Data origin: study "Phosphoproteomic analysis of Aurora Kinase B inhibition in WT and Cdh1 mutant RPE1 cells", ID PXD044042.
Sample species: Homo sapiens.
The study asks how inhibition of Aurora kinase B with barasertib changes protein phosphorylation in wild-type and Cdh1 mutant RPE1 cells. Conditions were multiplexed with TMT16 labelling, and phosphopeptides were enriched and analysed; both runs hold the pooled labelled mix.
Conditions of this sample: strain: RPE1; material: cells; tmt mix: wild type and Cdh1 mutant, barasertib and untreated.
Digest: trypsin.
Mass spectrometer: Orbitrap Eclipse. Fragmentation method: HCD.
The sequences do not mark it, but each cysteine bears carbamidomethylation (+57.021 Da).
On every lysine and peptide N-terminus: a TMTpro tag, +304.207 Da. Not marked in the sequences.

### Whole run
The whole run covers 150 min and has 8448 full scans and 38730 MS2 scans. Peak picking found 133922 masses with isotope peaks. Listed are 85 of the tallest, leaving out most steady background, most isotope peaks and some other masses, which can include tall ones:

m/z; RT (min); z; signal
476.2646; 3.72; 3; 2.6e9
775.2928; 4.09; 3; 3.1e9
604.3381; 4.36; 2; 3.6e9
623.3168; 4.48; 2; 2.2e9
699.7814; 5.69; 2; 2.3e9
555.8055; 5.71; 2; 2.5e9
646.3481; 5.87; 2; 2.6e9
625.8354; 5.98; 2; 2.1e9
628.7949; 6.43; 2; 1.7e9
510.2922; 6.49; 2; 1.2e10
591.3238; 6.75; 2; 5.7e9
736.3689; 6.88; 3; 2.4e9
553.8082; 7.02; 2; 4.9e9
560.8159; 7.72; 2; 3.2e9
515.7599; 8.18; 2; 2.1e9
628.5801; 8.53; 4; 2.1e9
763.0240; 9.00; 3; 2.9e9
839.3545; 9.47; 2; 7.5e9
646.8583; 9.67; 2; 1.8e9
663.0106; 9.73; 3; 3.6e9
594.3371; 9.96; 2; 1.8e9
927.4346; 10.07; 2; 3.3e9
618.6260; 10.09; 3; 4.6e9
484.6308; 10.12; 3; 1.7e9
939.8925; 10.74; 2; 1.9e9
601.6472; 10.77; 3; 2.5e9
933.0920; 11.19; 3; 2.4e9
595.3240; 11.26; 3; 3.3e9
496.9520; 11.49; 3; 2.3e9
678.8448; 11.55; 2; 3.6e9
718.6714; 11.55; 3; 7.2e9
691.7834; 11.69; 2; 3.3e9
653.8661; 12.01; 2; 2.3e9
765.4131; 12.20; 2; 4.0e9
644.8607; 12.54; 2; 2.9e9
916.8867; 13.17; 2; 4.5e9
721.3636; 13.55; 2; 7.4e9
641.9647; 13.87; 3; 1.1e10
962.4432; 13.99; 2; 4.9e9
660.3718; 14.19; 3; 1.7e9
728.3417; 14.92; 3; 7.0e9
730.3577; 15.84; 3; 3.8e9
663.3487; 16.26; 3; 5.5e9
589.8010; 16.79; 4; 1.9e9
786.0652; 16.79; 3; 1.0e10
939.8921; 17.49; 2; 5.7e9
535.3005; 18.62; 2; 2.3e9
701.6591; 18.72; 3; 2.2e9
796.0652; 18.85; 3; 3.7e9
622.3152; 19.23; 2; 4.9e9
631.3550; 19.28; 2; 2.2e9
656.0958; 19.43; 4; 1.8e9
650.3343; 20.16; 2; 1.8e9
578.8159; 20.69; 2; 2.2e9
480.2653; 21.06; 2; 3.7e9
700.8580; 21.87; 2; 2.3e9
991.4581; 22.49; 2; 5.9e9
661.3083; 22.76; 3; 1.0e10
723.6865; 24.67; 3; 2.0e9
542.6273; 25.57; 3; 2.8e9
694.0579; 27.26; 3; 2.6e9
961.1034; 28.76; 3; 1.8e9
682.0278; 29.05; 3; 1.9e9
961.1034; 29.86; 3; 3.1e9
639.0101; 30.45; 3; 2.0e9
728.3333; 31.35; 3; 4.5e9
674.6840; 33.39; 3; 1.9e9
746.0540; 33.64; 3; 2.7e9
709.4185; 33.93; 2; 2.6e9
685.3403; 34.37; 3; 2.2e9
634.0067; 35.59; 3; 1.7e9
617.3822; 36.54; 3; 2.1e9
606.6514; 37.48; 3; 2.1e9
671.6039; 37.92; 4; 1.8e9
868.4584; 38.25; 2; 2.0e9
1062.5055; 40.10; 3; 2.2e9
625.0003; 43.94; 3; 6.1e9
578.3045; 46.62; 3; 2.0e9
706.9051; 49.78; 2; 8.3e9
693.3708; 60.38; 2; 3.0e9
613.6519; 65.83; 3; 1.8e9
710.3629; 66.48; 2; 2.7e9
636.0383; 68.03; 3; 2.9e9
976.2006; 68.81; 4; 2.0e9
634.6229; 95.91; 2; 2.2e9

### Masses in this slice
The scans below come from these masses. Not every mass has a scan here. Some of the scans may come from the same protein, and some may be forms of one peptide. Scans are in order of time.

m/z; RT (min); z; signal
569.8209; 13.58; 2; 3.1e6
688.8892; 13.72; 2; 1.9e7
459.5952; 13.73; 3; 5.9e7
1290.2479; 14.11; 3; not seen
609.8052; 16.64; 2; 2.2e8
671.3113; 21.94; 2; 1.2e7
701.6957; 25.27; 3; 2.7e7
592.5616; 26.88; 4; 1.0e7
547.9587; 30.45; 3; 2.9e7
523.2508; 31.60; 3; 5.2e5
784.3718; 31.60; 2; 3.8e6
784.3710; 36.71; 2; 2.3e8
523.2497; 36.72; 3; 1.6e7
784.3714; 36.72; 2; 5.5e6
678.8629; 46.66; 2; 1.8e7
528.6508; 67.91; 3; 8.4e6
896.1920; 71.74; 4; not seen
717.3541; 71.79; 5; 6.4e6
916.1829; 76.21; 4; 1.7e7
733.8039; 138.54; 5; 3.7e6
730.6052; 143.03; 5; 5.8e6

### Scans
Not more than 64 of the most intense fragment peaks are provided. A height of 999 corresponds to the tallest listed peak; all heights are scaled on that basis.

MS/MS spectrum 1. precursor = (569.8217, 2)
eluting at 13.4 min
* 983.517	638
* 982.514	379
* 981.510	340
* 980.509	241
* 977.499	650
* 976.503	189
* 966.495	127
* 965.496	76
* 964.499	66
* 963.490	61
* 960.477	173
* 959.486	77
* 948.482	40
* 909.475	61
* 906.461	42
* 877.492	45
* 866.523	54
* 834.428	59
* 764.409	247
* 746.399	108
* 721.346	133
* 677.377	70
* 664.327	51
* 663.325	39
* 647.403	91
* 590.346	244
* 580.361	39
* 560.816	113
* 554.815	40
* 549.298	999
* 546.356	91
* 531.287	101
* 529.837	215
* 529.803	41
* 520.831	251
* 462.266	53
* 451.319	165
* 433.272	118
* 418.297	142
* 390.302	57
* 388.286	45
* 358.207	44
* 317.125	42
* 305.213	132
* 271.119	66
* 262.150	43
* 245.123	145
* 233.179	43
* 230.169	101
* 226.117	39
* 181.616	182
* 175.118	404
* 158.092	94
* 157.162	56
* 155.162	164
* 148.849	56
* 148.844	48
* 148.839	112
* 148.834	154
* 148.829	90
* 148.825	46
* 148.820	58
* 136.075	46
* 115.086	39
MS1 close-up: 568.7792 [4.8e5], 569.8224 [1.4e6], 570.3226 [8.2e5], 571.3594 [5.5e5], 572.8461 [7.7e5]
Peptide: LGDSSLSR - 99%
From: Eukaryotic translation initiation factor 3 subunit A (EIF3A, Q14152)
Ion assignments:
158.092	y1-NH3
175.118	y1
245.123	y2-NH3
262.150	y2
305.213	cleaved tag
358.207	y3-NH3
390.302	a1
418.297	b1
462.266	y4
531.287	y5-H2O
549.298	y5
560.816	precursor-H2O++
590.346	b3
664.327	y6
677.377	b4
721.346	y7
746.399	b5-H2O
764.409	b5
877.492	b6

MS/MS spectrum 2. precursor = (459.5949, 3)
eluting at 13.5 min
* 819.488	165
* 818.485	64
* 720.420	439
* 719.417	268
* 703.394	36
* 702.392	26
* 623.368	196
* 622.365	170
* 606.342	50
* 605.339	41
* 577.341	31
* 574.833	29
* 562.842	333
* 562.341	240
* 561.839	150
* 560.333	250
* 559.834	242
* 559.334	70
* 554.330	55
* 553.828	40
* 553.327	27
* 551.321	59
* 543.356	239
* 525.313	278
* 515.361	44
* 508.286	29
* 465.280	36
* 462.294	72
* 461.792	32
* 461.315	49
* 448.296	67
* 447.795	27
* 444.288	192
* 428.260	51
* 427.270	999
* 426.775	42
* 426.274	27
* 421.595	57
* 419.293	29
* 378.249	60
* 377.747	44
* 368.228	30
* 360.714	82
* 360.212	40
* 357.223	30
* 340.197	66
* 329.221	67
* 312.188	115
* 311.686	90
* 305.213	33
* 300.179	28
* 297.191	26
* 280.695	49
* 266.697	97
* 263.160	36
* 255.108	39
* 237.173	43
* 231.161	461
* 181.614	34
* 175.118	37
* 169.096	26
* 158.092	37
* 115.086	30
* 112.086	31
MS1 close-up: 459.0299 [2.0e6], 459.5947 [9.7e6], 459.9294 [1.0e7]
Peptide: RVPPPALS[+79.9663]R - 99%
From: Eukaryotic translation initiation factor 3 subunit A (EIF3A, Q14152)
Ion assignments:
112.086	imm R-NH3
158.092	y1-NH3
175.118	y1
231.161	b1++
255.108	y4-NH3++
263.160	y5-H3PO4++
280.695	b2++
305.213	cleaved tag
311.686	y6-H3PO4++
329.221	b3++
357.223	y3-H3PO4
360.212	y7-H3PO4++
377.747	b4++
426.274	b5++
428.260	y4-H3PO4
461.315	b1
461.792	b6++
525.313	y5-H3PO4
543.356	b2-NH3
622.365	y6-H3PO4
719.417	y7-H3PO4
818.485	y8-H3PO4

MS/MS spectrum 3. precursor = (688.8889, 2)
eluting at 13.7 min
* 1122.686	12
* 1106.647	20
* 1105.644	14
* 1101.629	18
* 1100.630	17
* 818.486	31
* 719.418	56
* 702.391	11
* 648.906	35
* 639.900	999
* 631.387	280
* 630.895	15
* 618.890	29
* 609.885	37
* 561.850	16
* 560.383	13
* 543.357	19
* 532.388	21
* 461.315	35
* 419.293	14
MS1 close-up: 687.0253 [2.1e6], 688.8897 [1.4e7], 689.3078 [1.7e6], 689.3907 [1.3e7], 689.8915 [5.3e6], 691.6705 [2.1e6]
Peptide: RVPPPALS[+79.9663]R - 90%
From: Eukaryotic translation initiation factor 3 subunit A (EIF3A, Q14152)
Ion assignments:
461.315	b1
532.388	a2
543.357	b2-NH3
560.383	b2
639.900	precursor-H3PO4++
719.418	y7-H3PO4
818.486	y8-H3PO4

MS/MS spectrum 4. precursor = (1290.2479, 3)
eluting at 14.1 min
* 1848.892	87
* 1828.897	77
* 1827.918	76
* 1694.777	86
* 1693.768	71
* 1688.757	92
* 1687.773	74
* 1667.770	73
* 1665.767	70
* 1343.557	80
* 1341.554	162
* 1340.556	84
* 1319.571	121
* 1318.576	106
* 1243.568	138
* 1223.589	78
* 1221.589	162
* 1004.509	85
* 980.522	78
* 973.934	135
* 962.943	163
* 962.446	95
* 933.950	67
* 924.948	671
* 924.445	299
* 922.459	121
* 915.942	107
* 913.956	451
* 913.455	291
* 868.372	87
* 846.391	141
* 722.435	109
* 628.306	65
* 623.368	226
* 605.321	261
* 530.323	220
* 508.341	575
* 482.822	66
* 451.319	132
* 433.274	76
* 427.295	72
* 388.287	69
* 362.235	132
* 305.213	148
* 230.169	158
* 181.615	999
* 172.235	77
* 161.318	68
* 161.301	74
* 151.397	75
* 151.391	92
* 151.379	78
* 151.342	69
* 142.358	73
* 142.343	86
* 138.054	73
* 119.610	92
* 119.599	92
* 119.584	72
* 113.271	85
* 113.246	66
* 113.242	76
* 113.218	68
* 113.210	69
Peptide: not identified

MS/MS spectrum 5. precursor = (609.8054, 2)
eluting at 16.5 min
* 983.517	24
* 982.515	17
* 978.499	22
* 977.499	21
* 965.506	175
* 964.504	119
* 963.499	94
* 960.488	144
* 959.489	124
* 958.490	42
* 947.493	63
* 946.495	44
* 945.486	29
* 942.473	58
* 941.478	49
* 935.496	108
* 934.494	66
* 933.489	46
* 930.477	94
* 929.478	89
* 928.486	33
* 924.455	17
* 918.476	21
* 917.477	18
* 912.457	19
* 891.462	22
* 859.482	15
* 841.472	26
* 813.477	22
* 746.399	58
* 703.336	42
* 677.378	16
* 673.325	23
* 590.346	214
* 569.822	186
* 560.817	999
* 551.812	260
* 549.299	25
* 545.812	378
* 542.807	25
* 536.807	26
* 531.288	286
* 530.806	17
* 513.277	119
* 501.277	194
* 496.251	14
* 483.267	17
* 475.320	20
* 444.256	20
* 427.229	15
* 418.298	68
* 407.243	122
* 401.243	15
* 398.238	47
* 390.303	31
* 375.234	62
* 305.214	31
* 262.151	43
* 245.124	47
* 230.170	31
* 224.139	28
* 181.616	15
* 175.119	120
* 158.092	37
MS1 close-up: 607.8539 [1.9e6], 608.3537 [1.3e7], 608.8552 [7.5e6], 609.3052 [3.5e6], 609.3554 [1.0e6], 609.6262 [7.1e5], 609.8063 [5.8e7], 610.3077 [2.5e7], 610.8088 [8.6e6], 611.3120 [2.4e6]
Compared with scan 1, the neutral mass is about 79.97 Da heavier. Recurring here: that scan's b1, b3, b4, y1 and y2.
Peptide: LGDSS[+79.9663]LSR - 98%
From: Eukaryotic translation initiation factor 3 subunit A (EIF3A, Q14152)
Ion assignments:
158.092	y1-NH3
175.119	y1
245.124	y2-NH3
262.151	y2
305.214	cleaved tag
375.234	y3
390.303	a1
418.298	b1
444.256	y4-H3PO4
475.320	b2
531.288	y5-H3PO4
560.817	precursor-H3PO4++
590.346	b3
677.378	b4
703.336	y7-H3PO4
746.399	b5-H3PO4
859.482	b6-H3PO4

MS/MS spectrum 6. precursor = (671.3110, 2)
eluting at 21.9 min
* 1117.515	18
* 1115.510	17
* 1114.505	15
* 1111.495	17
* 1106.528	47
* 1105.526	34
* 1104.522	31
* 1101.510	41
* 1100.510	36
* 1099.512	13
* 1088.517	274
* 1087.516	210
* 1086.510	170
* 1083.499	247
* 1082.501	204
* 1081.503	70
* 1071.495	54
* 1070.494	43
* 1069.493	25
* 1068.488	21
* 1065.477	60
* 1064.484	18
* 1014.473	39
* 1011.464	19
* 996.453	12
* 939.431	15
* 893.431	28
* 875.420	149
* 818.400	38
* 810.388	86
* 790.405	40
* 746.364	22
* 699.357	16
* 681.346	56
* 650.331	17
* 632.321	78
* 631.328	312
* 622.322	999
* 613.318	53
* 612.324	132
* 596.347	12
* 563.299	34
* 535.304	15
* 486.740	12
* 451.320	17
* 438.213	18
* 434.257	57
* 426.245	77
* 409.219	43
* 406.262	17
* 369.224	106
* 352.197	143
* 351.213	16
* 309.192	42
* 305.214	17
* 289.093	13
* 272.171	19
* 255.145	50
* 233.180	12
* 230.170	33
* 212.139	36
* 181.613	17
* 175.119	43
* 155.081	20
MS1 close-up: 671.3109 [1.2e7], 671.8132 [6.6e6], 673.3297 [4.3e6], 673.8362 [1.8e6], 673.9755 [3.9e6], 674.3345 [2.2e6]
Peptide: EES[+79.9663]WGPPR - 99%
From: Eukaryotic translation initiation factor 3 subunit A (EIF3A, Q14152)
Ion assignments:
155.081	internal GP
175.119	y1
255.145	y2-NH3
272.171	y2
305.214	cleaved tag
351.213	y3-H2O
352.197	y3-NH3
369.224	y3
406.262	a1
409.219	y4-NH3
426.245	y4
434.257	b1
438.213	internal WGPP
535.304	a2
563.299	b2
612.324	y5
622.322	precursor-H3PO4++
632.321	b3-H3PO4
681.346	y6-H3PO4
810.388	y7-H3PO4
818.400	b4-H3PO4
875.420	b5-H3PO4

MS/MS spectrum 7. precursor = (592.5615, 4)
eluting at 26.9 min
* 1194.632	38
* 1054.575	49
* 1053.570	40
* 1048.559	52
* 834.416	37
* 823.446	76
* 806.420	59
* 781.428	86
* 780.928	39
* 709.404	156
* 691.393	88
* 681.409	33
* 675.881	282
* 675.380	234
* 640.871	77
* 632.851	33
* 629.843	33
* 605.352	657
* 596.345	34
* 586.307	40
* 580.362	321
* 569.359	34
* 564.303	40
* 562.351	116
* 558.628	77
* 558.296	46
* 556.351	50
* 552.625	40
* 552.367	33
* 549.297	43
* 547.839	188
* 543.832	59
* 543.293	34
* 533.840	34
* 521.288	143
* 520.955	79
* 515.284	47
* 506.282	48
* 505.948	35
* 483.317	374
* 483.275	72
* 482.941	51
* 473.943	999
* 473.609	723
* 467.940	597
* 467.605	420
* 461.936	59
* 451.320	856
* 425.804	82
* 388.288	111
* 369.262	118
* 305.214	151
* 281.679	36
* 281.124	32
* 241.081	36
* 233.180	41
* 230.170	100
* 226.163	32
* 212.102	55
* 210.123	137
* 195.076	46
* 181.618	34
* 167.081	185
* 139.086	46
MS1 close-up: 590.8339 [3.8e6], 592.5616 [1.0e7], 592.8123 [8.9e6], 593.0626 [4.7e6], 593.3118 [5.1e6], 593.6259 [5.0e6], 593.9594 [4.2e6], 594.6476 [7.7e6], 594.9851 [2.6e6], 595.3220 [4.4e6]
Peptide: KLDEDAS[+79.9663]PNEEK - 99%
From: Kinesin light chain 2 (KLC2, Q9H0B6)
Ion assignments:
226.163	y1++
281.679	y2-H2O++
305.214	cleaved tag
369.262	b1++
425.804	b2++
451.320	y1
483.317	b3++
547.839	b4++
562.351	y2-H2O
580.362	y2
596.345	b5-H2O++
605.352	b5++
640.871	b6++
675.380	b7-H3PO4++
675.881	b7-H3PO4++ 13C
691.393	y3-H2O
709.404	y3
780.928	b9-H3PO4++
806.420	y4-NH3
823.446	y4

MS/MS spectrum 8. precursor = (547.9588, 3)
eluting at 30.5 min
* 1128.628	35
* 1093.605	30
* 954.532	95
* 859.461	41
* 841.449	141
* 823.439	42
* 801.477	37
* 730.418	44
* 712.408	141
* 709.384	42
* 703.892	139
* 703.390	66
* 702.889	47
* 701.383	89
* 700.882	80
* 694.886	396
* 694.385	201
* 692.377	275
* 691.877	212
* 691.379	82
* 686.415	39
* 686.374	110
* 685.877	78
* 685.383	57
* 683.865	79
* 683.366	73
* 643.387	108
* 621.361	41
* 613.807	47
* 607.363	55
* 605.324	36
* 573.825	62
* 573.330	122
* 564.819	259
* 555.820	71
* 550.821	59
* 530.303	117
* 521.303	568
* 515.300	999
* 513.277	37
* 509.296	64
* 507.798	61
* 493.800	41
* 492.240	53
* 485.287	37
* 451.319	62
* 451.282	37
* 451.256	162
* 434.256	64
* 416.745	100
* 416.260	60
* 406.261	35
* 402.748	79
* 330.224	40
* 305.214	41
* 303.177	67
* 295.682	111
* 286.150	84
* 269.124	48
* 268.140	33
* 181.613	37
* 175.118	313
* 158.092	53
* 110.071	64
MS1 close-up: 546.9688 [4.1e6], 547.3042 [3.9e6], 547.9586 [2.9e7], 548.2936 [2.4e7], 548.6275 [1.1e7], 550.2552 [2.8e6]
Peptide: ERLES[+79.9663]LNIQR - 99%
From: Eukaryotic translation initiation factor 3 subunit A (EIF3A, Q14152)
Ion assignments:
158.092	y1-NH3
175.118	y1
286.150	y2-NH3
295.682	b2++
303.177	y2
305.214	cleaved tag
406.261	a1
416.260	y3
416.745	b4++
434.256	b1
451.256	b5-H3PO4++
507.798	b6-H3PO4++
513.277	y4-NH3
515.300	precursor-H3PO4+++
530.303	y4
555.820	y9-H3PO4++
564.819	b7-H3PO4++
573.330	b2-NH3
613.807	b7++
621.361	b8-H3PO4++
643.387	y5
685.383	b9-H3PO4++
686.415	b3-NH3
712.408	y6-H3PO4
841.449	y7-H3PO4
954.532	y8-H3PO4
1128.628	b7-H3PO4

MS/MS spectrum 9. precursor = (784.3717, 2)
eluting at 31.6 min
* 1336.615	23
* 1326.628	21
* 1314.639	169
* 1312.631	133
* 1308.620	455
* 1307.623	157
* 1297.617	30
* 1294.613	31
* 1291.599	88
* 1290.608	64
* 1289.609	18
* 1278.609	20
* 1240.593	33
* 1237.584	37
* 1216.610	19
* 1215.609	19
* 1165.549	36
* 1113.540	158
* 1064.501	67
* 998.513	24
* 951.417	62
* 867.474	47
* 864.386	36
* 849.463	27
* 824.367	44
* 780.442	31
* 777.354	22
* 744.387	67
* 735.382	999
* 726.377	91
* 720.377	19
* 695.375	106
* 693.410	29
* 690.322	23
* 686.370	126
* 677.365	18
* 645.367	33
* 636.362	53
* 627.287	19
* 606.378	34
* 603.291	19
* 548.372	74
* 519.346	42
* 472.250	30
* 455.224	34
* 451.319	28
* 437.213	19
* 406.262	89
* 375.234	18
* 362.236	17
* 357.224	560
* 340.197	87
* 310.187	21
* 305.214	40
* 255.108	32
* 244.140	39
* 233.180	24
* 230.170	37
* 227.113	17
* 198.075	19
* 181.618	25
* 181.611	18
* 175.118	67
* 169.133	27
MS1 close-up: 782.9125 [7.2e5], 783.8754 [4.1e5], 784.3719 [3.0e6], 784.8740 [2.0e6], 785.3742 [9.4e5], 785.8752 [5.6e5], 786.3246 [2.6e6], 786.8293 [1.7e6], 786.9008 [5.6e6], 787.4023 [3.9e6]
Peptide: TLSSSSMDLS[+79.9663]R - 99%
From: Kinesin light chain 2 (KLC2, Q9H0B6)
Ion assignments:
175.118	y1
244.140	y2-H3PO4
305.214	cleaved tag
357.224	y3-H3PO4
406.262	b1
472.250	y4-H3PO4
519.346	b2
603.291	y5-H3PO4
606.378	b3
690.322	y6-H3PO4
693.410	b4
735.382	precursor-H3PO4++
777.354	y7-H3PO4
780.442	b5
849.463	b6-H2O
864.386	y8-H3PO4
867.474	b6
951.417	y9-H3PO4
998.513	b7
1064.501	y10-H3PO4
1113.540	b8

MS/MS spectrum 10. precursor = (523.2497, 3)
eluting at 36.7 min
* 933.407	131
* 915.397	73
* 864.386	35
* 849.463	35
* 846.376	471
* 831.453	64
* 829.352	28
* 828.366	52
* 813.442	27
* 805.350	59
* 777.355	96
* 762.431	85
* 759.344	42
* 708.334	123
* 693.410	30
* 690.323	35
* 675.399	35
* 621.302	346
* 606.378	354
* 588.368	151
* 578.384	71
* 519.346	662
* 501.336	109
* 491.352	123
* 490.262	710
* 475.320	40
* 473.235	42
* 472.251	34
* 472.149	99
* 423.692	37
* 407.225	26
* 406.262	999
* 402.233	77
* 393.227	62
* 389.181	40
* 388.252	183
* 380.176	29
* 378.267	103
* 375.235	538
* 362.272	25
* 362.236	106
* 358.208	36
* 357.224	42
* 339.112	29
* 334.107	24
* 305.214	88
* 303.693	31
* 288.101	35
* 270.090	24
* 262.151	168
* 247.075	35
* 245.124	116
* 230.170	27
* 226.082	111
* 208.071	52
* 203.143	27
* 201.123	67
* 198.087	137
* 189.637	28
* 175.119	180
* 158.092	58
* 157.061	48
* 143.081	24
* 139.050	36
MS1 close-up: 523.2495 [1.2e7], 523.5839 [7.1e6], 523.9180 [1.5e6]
The same neutral mass as scan 9, at another charge, but 5 min later. A modification may sit on another residue here, which would move the fragments between the two sites. The peaks in common include scan 9's b1, b2, b3, b4 and y1.
Peptide: TLSSS[+79.9663]SMDLSR - 95%
From: Kinesin light chain 2 (KLC2, Q9H0B6)
Ion assignments:
158.092	y1-NH3
175.119	y1
201.123	internal LS
245.124	y2-NH3
247.075	internal MD
262.151	y2
305.214	cleaved tag
334.107	internal SMD
357.224	y3-H2O
358.208	y3-NH3
375.235	y3
378.267	a1
389.181	y7-H3PO4++
406.262	b1
472.251	y4-H2O
473.235	y4-NH3
490.262	y4
491.352	a2
501.336	b2-H2O
519.346	b2
578.384	a3
588.368	b3-H2O
606.378	b3
621.302	y5
675.399	b4-H2O
690.323	y6-H2O
693.410	b4
708.334	y6
762.431	b5-H3PO4
777.355	y7-H3PO4
849.463	b6-H3PO4
864.386	y8-H3PO4

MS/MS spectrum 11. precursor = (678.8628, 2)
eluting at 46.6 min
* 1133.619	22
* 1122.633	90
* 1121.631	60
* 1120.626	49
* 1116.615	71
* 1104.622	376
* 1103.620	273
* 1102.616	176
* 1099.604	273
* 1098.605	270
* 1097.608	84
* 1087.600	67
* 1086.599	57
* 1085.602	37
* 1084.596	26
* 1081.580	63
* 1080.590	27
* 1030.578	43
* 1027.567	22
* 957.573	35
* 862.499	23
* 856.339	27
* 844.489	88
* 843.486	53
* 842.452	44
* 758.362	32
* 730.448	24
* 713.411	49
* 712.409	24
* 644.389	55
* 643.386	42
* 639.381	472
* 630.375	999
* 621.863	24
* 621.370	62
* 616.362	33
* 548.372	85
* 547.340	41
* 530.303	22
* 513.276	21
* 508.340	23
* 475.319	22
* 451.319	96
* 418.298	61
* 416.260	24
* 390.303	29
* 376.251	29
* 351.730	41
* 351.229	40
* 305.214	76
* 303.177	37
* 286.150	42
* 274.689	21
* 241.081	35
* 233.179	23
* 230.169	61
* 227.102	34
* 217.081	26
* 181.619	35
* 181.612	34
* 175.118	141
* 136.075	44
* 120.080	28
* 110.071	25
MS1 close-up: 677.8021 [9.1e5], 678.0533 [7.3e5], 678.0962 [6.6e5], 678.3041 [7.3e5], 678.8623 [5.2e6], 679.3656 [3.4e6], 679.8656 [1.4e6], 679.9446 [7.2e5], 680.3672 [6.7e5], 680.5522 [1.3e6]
Relative to scan 8, this peptide measures about 285.14 Da lighter. The peaks in common include that scan's y1, y2, y3, y4 and y5.
Peptide: LES[+79.9663]LNIQR - 90%
From: Eukaryotic translation initiation factor 3 subunit A (EIF3A, Q14152)
Ion assignments:
175.118	y1
286.150	y2-NH3
303.177	y2
305.214	cleaved tag
390.303	a1
416.260	y3
418.298	b1
513.276	y4-NH3
530.303	y4
547.340	b2
616.362	b3-H3PO4
643.386	y5
712.409	y6-H3PO4
843.486	b5-H3PO4

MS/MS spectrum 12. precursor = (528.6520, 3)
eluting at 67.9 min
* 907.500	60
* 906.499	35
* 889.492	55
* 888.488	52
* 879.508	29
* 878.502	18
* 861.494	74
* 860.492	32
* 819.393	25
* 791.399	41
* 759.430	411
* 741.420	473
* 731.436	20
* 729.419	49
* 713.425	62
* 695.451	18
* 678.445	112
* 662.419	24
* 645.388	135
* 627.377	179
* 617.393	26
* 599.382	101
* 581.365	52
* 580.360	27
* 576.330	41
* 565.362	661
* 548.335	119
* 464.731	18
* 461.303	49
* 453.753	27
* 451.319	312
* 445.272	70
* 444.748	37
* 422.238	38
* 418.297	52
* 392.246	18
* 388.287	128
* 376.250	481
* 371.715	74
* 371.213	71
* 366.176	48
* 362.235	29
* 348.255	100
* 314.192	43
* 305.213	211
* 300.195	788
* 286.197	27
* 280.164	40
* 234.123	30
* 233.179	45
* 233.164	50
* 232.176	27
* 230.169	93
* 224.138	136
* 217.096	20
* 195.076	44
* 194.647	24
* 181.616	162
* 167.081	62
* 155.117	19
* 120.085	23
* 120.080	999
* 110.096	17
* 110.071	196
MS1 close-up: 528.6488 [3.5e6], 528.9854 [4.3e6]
Peptide: AS[-18.0106]SLNFLNK - 65%; alternatively ASS[-18.0106]LNFLNK - 20%
From: Kinesin light chain 2 (KLC2, Q9H0B6)
Ion assignments, assuming the first:
120.080	imm F
305.213	cleaved tag
348.255	a1
376.250	b1
445.272	b2
451.319	y1
548.335	y2-NH3
565.362	y2
617.393	a4
627.377	b4-H2O
645.388	b4
678.445	y3
731.436	a5
741.420	b5-H2O
759.430	b5
878.502	a6
888.488	b6-H2O
889.492	b6-H2O 13C
906.499	b6

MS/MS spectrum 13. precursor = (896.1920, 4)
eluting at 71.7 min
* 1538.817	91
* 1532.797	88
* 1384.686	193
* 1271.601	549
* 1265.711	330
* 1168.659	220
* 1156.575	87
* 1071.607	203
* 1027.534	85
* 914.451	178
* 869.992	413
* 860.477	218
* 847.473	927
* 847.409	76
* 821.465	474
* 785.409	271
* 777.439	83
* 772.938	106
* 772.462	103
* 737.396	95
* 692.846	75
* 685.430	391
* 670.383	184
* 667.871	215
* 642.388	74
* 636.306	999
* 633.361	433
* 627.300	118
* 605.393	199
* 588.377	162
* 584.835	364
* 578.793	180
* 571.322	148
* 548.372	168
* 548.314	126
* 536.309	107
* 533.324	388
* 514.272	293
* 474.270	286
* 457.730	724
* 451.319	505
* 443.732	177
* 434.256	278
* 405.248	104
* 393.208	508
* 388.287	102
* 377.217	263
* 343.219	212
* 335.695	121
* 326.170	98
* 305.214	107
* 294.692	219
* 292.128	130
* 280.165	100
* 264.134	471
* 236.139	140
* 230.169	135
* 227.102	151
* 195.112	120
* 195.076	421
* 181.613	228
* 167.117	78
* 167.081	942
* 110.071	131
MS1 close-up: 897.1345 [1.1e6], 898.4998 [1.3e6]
Peptide: EVHDELEDLPS[+79.9663]PPPPLS[+79.9663]PPPTTSPHK - 99%
From: Gephyrin (GPHN, Q9NQX3)
Ion assignments:
110.071	imm H
167.117	internal PP-CO
195.112	internal PP
294.692	y2++
305.214	cleaved tag
326.170	internal DLP
335.695	b3++
343.219	y3++
393.208	b4++
405.248	internal PPPL
434.256	b1
451.319	y1
457.730	b5++
514.272	b6++
533.324	b2
536.309	y7++
578.793	b7++
584.835	y8++
588.377	y2
627.300	b8-H2O++
633.361	y9++
636.306	b8++
642.388	a3
667.871	y10-H3PO4++
670.383	b3
685.430	y3
692.846	b9++
772.462	y4
772.938	y12-H3PO4++
785.409	b4
821.465	y13-H3PO4++
869.992	y14-H3PO4++
914.451	b5
1027.534	b6
1071.607	y7
1156.575	b7
1168.659	y8
1265.711	y9
1271.601	b8
1384.686	b9

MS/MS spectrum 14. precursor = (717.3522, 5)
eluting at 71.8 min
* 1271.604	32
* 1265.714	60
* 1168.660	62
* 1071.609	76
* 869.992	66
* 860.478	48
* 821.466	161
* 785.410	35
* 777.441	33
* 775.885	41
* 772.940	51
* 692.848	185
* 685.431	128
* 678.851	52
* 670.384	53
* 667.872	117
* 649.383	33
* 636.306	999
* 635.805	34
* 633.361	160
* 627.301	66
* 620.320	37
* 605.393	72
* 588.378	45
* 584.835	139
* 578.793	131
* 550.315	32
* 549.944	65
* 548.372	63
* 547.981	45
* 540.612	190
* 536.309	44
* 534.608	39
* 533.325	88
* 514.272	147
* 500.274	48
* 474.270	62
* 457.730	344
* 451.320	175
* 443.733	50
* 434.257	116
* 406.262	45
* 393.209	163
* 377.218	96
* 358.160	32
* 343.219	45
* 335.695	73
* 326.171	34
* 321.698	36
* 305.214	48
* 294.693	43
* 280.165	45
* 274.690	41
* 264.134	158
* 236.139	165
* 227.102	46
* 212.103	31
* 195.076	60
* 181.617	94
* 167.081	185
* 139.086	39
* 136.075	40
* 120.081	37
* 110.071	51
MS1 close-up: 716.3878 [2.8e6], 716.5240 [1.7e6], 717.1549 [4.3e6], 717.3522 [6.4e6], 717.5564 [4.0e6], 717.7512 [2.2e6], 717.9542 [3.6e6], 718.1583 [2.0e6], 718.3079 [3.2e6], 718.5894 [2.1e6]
Peptide: EVHDELEDLPS[+79.9663]PPPPLS[+79.9663]PPPTTSPHK as its M+1 isotope - 99%
From: Gephyrin (GPHN, Q9NQX3)
Ion assignments:
110.071	imm H
294.693	y2++
305.214	cleaved tag
326.171	internal DLP
335.695	b3++
343.219	y3++
358.160	internal DEL
393.209	b4++
406.262	a1
434.257	b1
451.320	y1
457.730	b5++
514.272	b6++
533.325	b2
536.309	y7++
578.793	b7++
584.835	y8++
588.378	y2
627.301	b8-H2O++
633.361	y9++
636.306	b8++
667.872	y10-H3PO4++
670.384	b3
685.431	y3
692.848	b9++
772.940	y12-H3PO4++
775.885	b11-H3PO4++
785.410	b4
821.466	y13-H3PO4++
869.992	y14-H3PO4++
1071.609	y7
1168.660	y8
1265.714	y9
1271.604	b8

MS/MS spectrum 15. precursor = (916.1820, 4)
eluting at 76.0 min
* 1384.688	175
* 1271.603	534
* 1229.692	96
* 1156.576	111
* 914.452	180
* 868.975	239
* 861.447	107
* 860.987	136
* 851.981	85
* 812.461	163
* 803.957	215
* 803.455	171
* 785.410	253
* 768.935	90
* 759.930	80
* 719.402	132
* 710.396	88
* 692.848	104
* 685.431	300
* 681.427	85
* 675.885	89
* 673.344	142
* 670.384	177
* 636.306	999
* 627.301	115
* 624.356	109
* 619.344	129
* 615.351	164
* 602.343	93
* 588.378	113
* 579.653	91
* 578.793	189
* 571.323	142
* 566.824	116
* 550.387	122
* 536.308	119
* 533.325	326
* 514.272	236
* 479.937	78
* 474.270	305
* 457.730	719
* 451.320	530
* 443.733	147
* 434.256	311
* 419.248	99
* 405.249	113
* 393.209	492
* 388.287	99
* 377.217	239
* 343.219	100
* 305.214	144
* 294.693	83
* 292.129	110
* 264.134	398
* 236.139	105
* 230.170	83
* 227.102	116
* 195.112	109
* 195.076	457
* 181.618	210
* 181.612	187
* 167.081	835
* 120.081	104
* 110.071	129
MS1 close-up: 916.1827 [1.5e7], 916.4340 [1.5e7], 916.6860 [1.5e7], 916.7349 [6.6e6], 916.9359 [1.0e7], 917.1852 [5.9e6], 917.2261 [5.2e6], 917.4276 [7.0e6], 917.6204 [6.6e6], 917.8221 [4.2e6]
Relative to scan 13, the neutral mass is about 79.96 Da heavier. Recurring here: that scan's b8++, b9, b9++, y1, y2, y2++, y3 and y3++. Moved by the same mass, divided by the ion's charge: that scan's y9++ to 673.344.
Peptide: EVHDELEDLPS[+79.9663]PPPPLS[+79.9663]PPPTTS[+79.9663]PHK - 65%; alternatively EVHDELEDLPS[+79.9663]PPPPLS[+79.9663]PPPT[+79.9663]TSPHK - 15%; alternatively EVHDELEDLPS[+79.9663]PPPPLS[+79.9663]PPPTT[+79.9663]SPHK - 15%
From: Gephyrin (GPHN, Q9NQX3)
Ion assignments, assuming the first:
110.071	imm H
195.112	internal PP
294.693	y2++
305.214	cleaved tag
343.219	y3++
393.209	b4++
405.249	internal PPPL
434.256	b1
451.320	y1
457.730	b5++
514.272	b6++
533.325	b2
578.793	b7++
588.378	y2
624.356	y9-H3PO4++
627.301	b8-H2O++
636.306	b8++
670.384	b3
673.344	y9++
685.431	y3
692.848	b9++
785.410	b4
861.447	y13-H3PO4++
914.452	b5
1156.576	b7
1271.603	b8
1384.688	b9

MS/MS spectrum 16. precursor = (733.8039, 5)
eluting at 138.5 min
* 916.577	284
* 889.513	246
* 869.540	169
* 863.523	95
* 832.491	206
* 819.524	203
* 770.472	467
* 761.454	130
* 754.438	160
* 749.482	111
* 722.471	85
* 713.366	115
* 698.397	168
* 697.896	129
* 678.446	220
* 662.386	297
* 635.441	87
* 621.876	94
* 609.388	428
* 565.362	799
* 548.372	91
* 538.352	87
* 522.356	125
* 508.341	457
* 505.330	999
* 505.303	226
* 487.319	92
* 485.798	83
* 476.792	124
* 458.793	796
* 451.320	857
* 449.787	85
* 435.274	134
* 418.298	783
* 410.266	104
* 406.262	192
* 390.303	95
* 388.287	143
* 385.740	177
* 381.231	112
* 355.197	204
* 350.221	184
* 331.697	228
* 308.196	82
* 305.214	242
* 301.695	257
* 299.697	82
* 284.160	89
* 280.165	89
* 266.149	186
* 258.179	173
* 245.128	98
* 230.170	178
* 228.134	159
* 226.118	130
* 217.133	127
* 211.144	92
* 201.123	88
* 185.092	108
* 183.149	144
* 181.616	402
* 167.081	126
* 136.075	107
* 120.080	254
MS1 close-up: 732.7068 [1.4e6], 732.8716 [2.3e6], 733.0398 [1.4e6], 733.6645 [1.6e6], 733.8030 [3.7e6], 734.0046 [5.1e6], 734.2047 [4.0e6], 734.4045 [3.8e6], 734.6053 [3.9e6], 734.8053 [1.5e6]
Peptide: LPM[+15.9949]VAGPLS[+79.9663]PQLLTSPFPSVASSAPPLTGK - 75%; alternatively LPM[+15.9949]VAGPLSPQLLTS[+79.9663]PFPSVASSAPPLTGK - 10%
From: POZ-, AT hook-, and zinc finger-containing protein 1 (PATZ1, Q9HBE1), if the peptide is right
Ion assignments, assuming the first:
120.080	imm F
226.118	internal AGP
228.134	internal VAG
266.149	internal APP
284.160	internal PSV
305.214	cleaved tag
308.196	internal PPL
355.197	internal PSVA
390.303	a1
410.266	y5++
418.298	b1
449.787	y6-H2O++
451.320	y1
458.793	y6++
485.798	y7-NH3++
508.341	y2
609.388	y3
662.386	b3
722.471	y4
761.454	b4
819.524	y5
832.491	b5
889.513	b6
916.577	y6
Likely also present: TVPPAVTGITFLSGGQSEEEASINLNAINK/5 at m/z 734.00, with b2 505.330, y2 565.362, y3 678.446, y4 749.482, b5 770.472, y5 863.523, b6 869.540

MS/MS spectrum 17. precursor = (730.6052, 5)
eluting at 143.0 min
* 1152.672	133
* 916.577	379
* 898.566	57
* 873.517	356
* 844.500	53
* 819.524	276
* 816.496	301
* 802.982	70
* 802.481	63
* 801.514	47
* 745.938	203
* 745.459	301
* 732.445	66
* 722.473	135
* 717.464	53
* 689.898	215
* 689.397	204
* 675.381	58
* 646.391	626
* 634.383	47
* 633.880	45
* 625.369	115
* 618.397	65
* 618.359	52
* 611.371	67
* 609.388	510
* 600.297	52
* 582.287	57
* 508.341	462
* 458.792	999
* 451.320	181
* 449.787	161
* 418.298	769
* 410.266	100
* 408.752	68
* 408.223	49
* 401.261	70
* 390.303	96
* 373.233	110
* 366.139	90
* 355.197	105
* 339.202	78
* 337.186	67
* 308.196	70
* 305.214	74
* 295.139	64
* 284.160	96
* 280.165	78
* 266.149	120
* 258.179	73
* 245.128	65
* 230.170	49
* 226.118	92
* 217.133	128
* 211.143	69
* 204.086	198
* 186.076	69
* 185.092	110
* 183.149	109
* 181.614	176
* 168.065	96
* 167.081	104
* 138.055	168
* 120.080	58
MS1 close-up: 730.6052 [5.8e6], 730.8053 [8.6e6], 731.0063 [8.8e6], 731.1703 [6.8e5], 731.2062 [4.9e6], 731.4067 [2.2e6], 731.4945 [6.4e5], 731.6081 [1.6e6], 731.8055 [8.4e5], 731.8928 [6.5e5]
Peptide: LPMVAGPLS[+79.9663]PQLLTSPFPSVASSAPPLTGK - 90%
From: POZ-, AT hook-, and zinc finger-containing protein 1 (PATZ1, Q9HBE1)
Ion assignments:
120.080	imm F
167.081	internal SP-H2O
183.149	internal PL-CO
185.092	internal SP
211.143	internal PL
217.133	internal PF-CO
226.118	internal PQ
245.128	internal PF
266.149	internal APP
284.160	internal PSV
305.214	cleaved tag
308.196	internal PPL
339.202	internal PQL
355.197	internal PSVA
390.303	a1
401.261	y5-H2O++
410.266	y5++
418.298	b1
449.787	y6-H2O++
451.320	y1
458.792	y6++
508.341	y2
609.388	y3
618.397	a3
646.391	b3
717.464	a4
722.473	y4
745.459	b4
801.514	y5-H2O
816.496	b5
819.524	y5
873.517	b6
898.566	y6-H2O
916.577	y6
1152.672	b9-H3PO4

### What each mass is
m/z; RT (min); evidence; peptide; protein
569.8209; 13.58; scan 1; LGDSSLSR; EIF3A
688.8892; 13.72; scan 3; RVPPPALS[+79.9663]R; EIF3A
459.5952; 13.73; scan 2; RVPPPALS[+79.9663]R; EIF3A
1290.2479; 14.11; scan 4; unassigned; -
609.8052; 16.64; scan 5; LGDSS[+79.9663]LSR; EIF3A
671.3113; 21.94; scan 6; EES[+79.9663]WGPPR; EIF3A
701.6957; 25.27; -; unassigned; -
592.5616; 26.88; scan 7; KLDEDAS[+79.9663]PNEEK; KLC2
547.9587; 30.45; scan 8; ERLES[+79.9663]LNIQR; EIF3A
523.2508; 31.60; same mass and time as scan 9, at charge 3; TLSSSSMDLS[+79.9663]R; KLC2
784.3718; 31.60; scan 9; TLSSSSMDLS[+79.9663]R; KLC2
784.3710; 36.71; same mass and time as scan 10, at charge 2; TLSSS[+79.9663]SMDLSR; KLC2
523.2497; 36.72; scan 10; TLSSS[+79.9663]SMDLSR; KLC2
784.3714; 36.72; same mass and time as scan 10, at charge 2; TLSSS[+79.9663]SMDLSR; KLC2
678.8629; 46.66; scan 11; LES[+79.9663]LNIQR; EIF3A
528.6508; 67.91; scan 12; AS[-18.0106]SLNFLNK (site uncertain); KLC2
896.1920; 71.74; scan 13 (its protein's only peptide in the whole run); EVHDELEDLPS[+79.9663]PPPPLS[+79.9663]PPPTTSPHK; GPHN (rests on one peptide)
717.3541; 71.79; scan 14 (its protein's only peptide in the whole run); EVHDELEDLPS[+79.9663]PPPPLS[+79.9663]PPPTTSPHK as its M+1 isotope; GPHN (rests on one peptide)
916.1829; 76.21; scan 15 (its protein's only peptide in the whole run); EVHDELEDLPS[+79.9663]PPPPLS[+79.9663]PPPTTS[+79.9663]PHK (site uncertain); GPHN (rests on one peptide)
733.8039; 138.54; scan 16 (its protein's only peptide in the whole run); LPM[+15.9949]VAGPLS[+79.9663]PQLLTSPFPSVASSAPPLTGK (uncertain); PATZ1, if the peptide is right (rests on one peptide)
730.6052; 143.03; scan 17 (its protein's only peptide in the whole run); LPMVAGPLS[+79.9663]PQLLTSPFPSVASSAPPLTGK; PATZ1 (rests on one peptide)

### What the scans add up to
- Scans 1, 2, 3, 5, 6, 8 and 11: 5 peptides of Eukaryotic translation initiation factor 3 subunit A (EIF3A, Q14152). These scans cover residues 580-589, 878-885, 1186-1193 and 1329-1337 of its 1382 residues.
- Scans 7, 9, 10 and 12: 3 peptides of Kinesin light chain 2 (KLC2, Q9H0B6). These scans cover residues 145-156, 580-588 and 606-616 of its 622 residues.